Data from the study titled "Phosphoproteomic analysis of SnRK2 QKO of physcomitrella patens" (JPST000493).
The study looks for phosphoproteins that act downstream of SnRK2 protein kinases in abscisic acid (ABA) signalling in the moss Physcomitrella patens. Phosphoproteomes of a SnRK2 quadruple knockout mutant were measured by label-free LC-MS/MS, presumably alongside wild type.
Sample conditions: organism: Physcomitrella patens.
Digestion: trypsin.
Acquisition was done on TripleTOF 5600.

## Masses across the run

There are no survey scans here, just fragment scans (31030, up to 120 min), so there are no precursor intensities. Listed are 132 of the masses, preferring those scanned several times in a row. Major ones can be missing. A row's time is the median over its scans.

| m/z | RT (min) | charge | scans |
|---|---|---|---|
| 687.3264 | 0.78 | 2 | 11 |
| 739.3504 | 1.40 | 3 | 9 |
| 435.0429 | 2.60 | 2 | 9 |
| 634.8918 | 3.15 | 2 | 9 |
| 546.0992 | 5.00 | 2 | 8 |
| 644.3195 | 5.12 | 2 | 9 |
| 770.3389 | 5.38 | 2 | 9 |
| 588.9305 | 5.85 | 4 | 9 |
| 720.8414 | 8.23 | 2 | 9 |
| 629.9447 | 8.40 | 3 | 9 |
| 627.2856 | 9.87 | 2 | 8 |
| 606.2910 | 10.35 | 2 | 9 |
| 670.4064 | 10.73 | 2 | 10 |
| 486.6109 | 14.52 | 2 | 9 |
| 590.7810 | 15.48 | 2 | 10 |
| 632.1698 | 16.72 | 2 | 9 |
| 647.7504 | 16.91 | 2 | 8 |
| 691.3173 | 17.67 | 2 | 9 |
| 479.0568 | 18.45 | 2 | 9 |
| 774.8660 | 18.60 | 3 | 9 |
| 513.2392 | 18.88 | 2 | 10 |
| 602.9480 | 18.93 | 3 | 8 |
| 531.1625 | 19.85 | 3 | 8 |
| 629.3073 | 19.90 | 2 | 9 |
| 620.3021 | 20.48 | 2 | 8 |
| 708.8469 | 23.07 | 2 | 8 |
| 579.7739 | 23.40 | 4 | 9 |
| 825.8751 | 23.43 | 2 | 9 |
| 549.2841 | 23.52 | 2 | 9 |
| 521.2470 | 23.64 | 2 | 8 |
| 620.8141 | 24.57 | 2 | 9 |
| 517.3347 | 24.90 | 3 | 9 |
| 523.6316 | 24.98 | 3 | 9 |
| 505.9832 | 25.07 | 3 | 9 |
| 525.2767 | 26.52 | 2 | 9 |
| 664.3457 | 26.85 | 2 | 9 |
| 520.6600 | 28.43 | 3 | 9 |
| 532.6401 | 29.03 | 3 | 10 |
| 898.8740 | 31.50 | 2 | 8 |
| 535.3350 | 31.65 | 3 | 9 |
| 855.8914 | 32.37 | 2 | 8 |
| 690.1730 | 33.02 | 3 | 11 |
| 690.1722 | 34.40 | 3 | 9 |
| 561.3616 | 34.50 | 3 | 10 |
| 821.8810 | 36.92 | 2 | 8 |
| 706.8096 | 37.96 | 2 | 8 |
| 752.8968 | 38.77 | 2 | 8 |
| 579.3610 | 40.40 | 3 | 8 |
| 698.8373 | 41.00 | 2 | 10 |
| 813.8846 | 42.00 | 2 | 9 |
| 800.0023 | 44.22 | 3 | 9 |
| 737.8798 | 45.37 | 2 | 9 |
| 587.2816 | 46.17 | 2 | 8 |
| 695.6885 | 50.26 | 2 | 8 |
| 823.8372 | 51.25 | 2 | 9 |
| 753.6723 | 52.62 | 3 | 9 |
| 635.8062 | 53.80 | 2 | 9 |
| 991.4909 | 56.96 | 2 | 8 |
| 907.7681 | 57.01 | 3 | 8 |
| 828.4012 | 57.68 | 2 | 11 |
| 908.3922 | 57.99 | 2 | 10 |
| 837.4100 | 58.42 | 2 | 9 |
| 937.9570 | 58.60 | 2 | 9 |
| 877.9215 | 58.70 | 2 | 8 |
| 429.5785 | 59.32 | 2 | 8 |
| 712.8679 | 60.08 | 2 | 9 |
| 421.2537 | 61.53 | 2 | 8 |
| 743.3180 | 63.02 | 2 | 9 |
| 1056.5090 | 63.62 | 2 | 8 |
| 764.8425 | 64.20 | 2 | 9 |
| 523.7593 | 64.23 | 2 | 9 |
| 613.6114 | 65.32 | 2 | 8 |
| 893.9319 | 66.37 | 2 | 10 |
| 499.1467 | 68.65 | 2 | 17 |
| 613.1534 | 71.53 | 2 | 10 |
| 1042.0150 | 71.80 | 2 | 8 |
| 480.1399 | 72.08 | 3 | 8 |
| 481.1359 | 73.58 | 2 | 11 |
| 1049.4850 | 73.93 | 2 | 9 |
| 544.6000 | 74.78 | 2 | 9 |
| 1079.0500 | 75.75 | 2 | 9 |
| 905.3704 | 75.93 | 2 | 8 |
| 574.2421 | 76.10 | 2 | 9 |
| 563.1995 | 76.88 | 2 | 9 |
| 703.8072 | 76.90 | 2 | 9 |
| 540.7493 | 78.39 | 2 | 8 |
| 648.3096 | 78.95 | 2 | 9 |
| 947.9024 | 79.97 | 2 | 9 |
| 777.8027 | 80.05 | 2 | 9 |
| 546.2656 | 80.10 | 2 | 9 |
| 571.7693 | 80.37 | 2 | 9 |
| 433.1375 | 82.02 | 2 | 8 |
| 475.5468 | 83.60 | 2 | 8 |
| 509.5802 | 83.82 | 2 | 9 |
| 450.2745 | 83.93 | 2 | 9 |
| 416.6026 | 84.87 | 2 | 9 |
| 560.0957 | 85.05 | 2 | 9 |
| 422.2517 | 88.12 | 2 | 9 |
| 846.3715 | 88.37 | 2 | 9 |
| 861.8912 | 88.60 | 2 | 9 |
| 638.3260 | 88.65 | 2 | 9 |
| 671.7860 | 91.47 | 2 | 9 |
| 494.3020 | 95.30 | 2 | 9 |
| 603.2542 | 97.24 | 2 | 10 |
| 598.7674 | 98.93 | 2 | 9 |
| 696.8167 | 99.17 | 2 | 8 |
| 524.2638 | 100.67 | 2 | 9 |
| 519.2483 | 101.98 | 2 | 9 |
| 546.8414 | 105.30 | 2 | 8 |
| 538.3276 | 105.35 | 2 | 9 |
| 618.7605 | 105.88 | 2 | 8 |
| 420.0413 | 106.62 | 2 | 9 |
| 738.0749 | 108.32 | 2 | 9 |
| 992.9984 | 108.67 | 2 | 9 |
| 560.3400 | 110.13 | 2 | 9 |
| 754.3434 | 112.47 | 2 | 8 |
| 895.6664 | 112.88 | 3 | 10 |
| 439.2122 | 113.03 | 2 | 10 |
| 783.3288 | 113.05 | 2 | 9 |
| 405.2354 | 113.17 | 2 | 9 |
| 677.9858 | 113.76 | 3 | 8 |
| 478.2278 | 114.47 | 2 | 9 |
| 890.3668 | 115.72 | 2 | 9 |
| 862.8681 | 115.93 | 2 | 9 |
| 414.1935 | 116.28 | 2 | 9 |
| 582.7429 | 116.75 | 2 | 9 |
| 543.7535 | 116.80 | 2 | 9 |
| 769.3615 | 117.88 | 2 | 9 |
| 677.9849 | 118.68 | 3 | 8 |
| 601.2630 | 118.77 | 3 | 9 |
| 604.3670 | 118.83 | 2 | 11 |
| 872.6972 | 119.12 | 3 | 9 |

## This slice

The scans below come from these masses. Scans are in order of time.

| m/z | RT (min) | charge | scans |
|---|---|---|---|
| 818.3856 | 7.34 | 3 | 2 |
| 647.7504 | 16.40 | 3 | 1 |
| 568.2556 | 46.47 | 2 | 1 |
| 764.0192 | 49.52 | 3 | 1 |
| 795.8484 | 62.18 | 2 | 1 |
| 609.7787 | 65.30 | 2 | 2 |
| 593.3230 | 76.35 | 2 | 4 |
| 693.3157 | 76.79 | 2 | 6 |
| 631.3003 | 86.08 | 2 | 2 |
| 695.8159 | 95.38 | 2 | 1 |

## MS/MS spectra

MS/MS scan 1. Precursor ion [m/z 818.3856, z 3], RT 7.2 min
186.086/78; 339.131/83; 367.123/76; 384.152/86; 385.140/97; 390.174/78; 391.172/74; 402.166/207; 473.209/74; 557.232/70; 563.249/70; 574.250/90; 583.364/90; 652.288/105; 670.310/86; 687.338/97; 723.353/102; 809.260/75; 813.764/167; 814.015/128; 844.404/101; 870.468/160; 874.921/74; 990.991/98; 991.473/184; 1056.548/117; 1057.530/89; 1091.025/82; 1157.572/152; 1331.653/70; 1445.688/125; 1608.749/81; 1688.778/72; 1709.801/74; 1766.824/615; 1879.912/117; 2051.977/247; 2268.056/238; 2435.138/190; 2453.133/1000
Fragment matches:
| m/z | ion |
|---|---|
| 583.364 | y5 |
| 870.468 | y8 |
| 1056.548 | y10 |
| 1157.572 | y11 |
| 1331.653 | y13 |
| 1445.688 | y15 |
| 723.353 | y15^2+ |
| 1608.749 | y16 |
| 1709.801 | y17 |
| 1766.824 | y18 |
| 1879.912 | y19 |
| 990.991 | y20^2+ |
| 2051.977 | y21 |
| 1091.025 | y22^2+ |
| 2268.056 | y23 |
| 186.086 | b2 |
| 402.166 | b4 |
| 574.250 | b6 |
| 687.338 | b7 |
| 874.921 | y18-18^2+ |
| 384.152 | b4-18 |
| 385.140 | b4-17 |
| 670.310 | b7-17 |
Possible identities: {"ANSEATLGTYGGSSTGEGTESLHVK": "99%"}

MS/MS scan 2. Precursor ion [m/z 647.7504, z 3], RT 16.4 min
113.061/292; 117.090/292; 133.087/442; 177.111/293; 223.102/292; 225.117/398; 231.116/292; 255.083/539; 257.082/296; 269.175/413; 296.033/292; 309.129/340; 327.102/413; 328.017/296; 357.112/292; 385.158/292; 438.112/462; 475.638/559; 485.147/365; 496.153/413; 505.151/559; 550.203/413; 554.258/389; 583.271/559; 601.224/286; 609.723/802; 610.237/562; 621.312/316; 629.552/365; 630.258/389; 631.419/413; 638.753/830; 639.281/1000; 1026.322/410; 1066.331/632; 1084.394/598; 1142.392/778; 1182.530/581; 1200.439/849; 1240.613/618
Fragment matches: -
Possible identities: none found

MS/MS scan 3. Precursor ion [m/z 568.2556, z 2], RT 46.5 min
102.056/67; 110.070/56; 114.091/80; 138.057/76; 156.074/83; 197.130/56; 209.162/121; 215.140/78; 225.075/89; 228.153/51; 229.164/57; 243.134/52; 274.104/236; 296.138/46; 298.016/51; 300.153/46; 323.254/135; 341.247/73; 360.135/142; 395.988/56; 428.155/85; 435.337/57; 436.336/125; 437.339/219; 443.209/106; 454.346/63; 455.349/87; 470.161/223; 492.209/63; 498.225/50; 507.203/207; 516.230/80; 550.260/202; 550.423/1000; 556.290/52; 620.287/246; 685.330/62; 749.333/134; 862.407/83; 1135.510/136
Fragment matches:
| m/z | ion |
|---|---|
| 156.074 | y1 |
| 360.135 | y3 |
| 507.203 | y4 |
| 620.287 | y5 |
| 749.333 | y6 |
| 862.407 | y7 |
| 274.104 | b3 |
| 516.230 | b5 |
| 296.138 | y3-64 |
| 556.290 | y5-64 |
| 685.330 | y6-64 |
| 498.225 | b5-18 |
| 1135.510 | prec |
| 102.056 | Imm-E |
| 110.070 | Imm-H |
Possible identities: {"SGELEIFGM(ox)H": "99%"}

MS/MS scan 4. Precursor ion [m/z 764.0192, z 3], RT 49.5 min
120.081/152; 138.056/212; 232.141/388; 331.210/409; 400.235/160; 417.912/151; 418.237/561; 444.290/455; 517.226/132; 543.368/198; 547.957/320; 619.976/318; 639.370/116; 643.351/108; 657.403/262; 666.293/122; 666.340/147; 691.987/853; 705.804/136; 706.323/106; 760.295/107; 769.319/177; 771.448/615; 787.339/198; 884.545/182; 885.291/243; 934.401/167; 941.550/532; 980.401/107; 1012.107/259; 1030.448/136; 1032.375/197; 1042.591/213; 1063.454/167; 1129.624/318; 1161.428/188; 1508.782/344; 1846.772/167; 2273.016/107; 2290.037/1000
Fragment matches:
| m/z | ion |
|---|---|
| 232.141 | y2 |
| 331.210 | y3 |
| 444.290 | y4 |
| 543.368 | y5 |
| 657.403 | y6 |
| 771.448 | y7 |
| 884.545 | y8 |
| 941.550 | y9 |
| 1042.591 | y10 |
| 1129.624 | y11 |
| 517.226 | b5 |
| 1032.375 | b10 |
| 1161.428 | b11 |
| 760.295 | b15^2+ |
| 1846.772 | b18 |
| 1030.448 | y20-17^2+ |
| 787.339 | b9-98 |
| 934.401 | b10-98 |
| 1063.454 | b11-98 |
| 2290.037 | prec |
| 120.081 | Imm-F |
Possible identities: {"RGESSS(ph)SGGFESTGLNNVIVGR": "40%", "RGESSSS(ph)GGFESTGLNNVIVGR": "35%", "RGES(ph)SSSGGFESTGLNNVIVGR": "10%", "RGESS(ph)SSGGFESTGLNNVIVGR": "10%"}
Same sequence; the site is what is uncertain.

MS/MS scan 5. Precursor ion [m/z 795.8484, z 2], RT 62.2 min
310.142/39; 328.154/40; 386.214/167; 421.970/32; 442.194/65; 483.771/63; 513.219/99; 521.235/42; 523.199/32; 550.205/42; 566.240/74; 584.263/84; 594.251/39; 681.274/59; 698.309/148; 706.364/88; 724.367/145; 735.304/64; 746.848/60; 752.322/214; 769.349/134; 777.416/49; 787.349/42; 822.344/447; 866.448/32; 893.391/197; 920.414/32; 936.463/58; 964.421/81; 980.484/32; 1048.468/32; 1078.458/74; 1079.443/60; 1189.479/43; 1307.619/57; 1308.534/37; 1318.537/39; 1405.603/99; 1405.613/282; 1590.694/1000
Fragment matches:
| m/z | ion |
|---|---|
| 386.214 | y4 |
| 822.344 | y8 |
| 893.391 | y9 |
| 964.421 | y10 |
| 1078.458 | y11 |
| 1308.534 | y13 |
| 1405.613 | y14 |
| 698.309 | b7 |
| 769.349 | b8 |
| 724.367 | y8-98 |
| 866.448 | y10-98 |
| 980.484 | y11-98 |
| 1189.479 | y12-18 |
| 1307.619 | y14-98 |
| 681.274 | b7-17 |
| 752.322 | b8-17 |
| 920.414 | b10-17 |
| 746.848 | prec-98^2+ |
| 787.349 | prec-17^2+ |
| 1590.694 | prec |
| 442.194 | internal PTEN |
| 584.263 | internal PTENAA |
Possible identities: {"NAPTENAAPATS(ph)PGGR": "85%", "NAPTENAAPAT(ph)SPGGR": "5%"}
Same sequence; the site is what is uncertain.

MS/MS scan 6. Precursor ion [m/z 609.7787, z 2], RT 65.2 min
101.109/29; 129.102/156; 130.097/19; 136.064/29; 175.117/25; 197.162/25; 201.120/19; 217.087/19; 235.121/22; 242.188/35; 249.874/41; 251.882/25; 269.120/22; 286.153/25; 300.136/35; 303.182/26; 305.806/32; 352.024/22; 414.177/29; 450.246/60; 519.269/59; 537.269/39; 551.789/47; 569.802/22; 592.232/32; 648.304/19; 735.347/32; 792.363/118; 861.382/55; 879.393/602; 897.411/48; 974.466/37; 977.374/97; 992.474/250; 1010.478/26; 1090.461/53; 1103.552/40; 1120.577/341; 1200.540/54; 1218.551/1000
Fragment matches:
| m/z | ion |
|---|---|
| 175.117 | y1 |
| 303.182 | y2 |
| 450.246 | y3 |
| 977.374 | y8 |
| 1090.461 | y9 |
| 242.188 | b2 |
| 286.153 | y2-17 |
| 519.269 | y4-98 |
| 648.304 | y5-98 |
| 735.347 | y6-98 |
| 792.363 | y7-98 |
| 879.393 | y8-98 |
| 992.474 | y9-98 |
| 1218.551 | prec |
Possible identities: {"KLSGSES(ph)FQR": "85%", "KLSGS(ph)ESFQR": "15%"}
Same sequence; the site is what is uncertain.

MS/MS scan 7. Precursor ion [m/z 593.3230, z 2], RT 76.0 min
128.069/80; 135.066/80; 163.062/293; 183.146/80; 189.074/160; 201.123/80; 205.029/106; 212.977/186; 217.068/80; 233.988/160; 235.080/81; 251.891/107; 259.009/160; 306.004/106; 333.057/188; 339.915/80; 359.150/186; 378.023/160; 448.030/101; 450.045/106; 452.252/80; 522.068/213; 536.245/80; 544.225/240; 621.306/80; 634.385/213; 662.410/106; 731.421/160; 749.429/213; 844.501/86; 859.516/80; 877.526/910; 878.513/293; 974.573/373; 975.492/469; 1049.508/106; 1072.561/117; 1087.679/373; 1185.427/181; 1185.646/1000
Fragment matches:
| m/z | ion |
|---|---|
| 621.306 | y5 |
| 975.492 | y8 |
| 1072.561 | y9 |
| 662.410 | b6 |
| 877.526 | y8-98 |
| 974.573 | y9-98 |
| 844.501 | b8-98 |
| 183.146 | a2 |
| 1185.646 | prec |
Possible identities: {"IPPTRPIS(ph)PK": "95%"}

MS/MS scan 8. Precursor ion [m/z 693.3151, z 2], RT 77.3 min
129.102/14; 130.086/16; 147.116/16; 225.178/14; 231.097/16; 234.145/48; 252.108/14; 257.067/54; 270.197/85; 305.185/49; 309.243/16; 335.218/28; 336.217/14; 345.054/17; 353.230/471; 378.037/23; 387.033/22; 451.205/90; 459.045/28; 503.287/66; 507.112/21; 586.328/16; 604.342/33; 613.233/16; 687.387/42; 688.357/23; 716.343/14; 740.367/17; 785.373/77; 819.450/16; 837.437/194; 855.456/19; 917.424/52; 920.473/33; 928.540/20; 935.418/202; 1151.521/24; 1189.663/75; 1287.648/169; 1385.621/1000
Fragment matches:
| m/z | ion |
|---|---|
| 234.145 | y2 |
| 305.185 | y3 |
| 503.287 | y5 |
| 935.418 | y9 |
| 270.197 | b2 |
| 451.205 | b3 |
| 716.343 | b6 |
| 129.102 | y1-18 |
| 130.086 | y1-17 |
| 837.437 | y9-98 |
| 917.424 | y9-18 |
| 353.230 | b3-98 |
| 785.373 | b7-98 |
| 688.357 | a6 |
| 1385.621 | prec |
Possible identities: {"RLT(ph)PPAS(ph)PTASK": "99%"}

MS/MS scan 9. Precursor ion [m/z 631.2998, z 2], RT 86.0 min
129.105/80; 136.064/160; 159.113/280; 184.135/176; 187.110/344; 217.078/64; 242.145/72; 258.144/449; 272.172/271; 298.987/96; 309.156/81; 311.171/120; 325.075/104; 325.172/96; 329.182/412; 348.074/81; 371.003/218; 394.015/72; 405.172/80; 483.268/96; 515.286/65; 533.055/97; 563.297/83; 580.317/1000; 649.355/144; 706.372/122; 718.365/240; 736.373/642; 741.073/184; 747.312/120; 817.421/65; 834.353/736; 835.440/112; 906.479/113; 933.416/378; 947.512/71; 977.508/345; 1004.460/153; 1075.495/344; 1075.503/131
Fragment matches:
| m/z | ion |
|---|---|
| 272.172 | y2 |
| 483.268 | y4 |
| 580.317 | y5 |
| 747.312 | y6 |
| 834.353 | y7 |
| 933.416 | y8 |
| 1004.460 | y9 |
| 1075.495 | y10 |
| 187.110 | b2 |
| 258.144 | b3 |
| 329.182 | b4 |
| 515.286 | b6 |
| 563.297 | y5-17 |
| 325.172 | y6-98^2+ |
| 736.373 | y7-98 |
| 835.440 | y8-98 |
| 906.479 | y9-98 |
| 977.508 | y10-98 |
| 311.171 | b4-18 |
| 159.113 | a2 |
| 309.156 | internal PPN |
Possible identities: {"SVAAVSS(ph)PPNPR": "99%"}

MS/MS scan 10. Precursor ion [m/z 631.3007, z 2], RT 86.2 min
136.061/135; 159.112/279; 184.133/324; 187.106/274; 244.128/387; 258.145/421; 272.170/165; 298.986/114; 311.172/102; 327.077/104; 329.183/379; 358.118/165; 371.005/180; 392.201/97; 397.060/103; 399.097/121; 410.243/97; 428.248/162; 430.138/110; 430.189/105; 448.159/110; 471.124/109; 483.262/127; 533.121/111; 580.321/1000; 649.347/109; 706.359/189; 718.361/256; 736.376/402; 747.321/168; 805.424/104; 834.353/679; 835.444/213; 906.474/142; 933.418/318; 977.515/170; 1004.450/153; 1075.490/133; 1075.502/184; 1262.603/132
Same precursor as scan 9 and at about the same time. Shared peaks include scan 9's y2, y4, y5, y6, y7, y8, y9 and y10.
Fragment matches:
| m/z | ion |
|---|---|
| 272.170 | y2 |
| 483.262 | y4 |
| 580.321 | y5 |
| 747.321 | y6 |
| 834.353 | y7 |
| 933.418 | y8 |
| 1004.450 | y9 |
| 1075.490 | y10 |
| 187.106 | b2 |
| 258.145 | b3 |
| 329.183 | b4 |
| 428.248 | b5 |
| 649.347 | y6-98 |
| 736.376 | y7-98 |
| 835.444 | y8-98 |
| 906.474 | y9-98 |
| 977.515 | y10-98 |
| 311.172 | b4-18 |
| 410.243 | b5-18 |
| 159.112 | a2 |
Possible identities: {"SVAAVSS(ph)PPNPR": "99%"}

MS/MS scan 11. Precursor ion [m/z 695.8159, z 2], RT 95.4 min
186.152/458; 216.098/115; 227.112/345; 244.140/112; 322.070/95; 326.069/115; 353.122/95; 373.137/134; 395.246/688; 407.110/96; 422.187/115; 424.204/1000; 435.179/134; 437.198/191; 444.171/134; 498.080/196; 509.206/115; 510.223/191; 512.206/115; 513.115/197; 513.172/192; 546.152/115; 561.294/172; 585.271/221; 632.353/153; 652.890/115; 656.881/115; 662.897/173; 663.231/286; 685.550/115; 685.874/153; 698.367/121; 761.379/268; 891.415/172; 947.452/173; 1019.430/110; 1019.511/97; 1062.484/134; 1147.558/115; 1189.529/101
Fragment matches:
| m/z | ion |
|---|---|
| 561.294 | y6 |
| 761.379 | y8 |
| 947.452 | y9 |
| 1147.558 | y11 |
| 373.137 | b3 |
| 444.171 | b4 |
| 216.098 | a2 |
Possible identities: {"NEEAWEAGNGVSK": "90%"}

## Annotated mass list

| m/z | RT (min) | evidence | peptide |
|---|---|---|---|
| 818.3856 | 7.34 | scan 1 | ANSEATLGTYGGSSTGEGTESLHVK |
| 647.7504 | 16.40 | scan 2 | unknown |
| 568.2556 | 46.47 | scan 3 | SGELEIFGM(ox)H |
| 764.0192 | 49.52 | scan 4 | RGESSS(ph)SGGFESTGLNNVIVGR (site uncertain) |
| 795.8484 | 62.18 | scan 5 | NAPTENAAPATS(ph)PGGR (site uncertain) |
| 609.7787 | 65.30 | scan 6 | KLSGSES(ph)FQR (site uncertain) |
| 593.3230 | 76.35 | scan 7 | IPPTRPIS(ph)PK |
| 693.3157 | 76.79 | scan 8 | RLT(ph)PPAS(ph)PTASK |
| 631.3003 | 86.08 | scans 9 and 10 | SVAAVSS(ph)PPNPR |
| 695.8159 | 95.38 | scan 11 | NEEAWEAGNGVSK |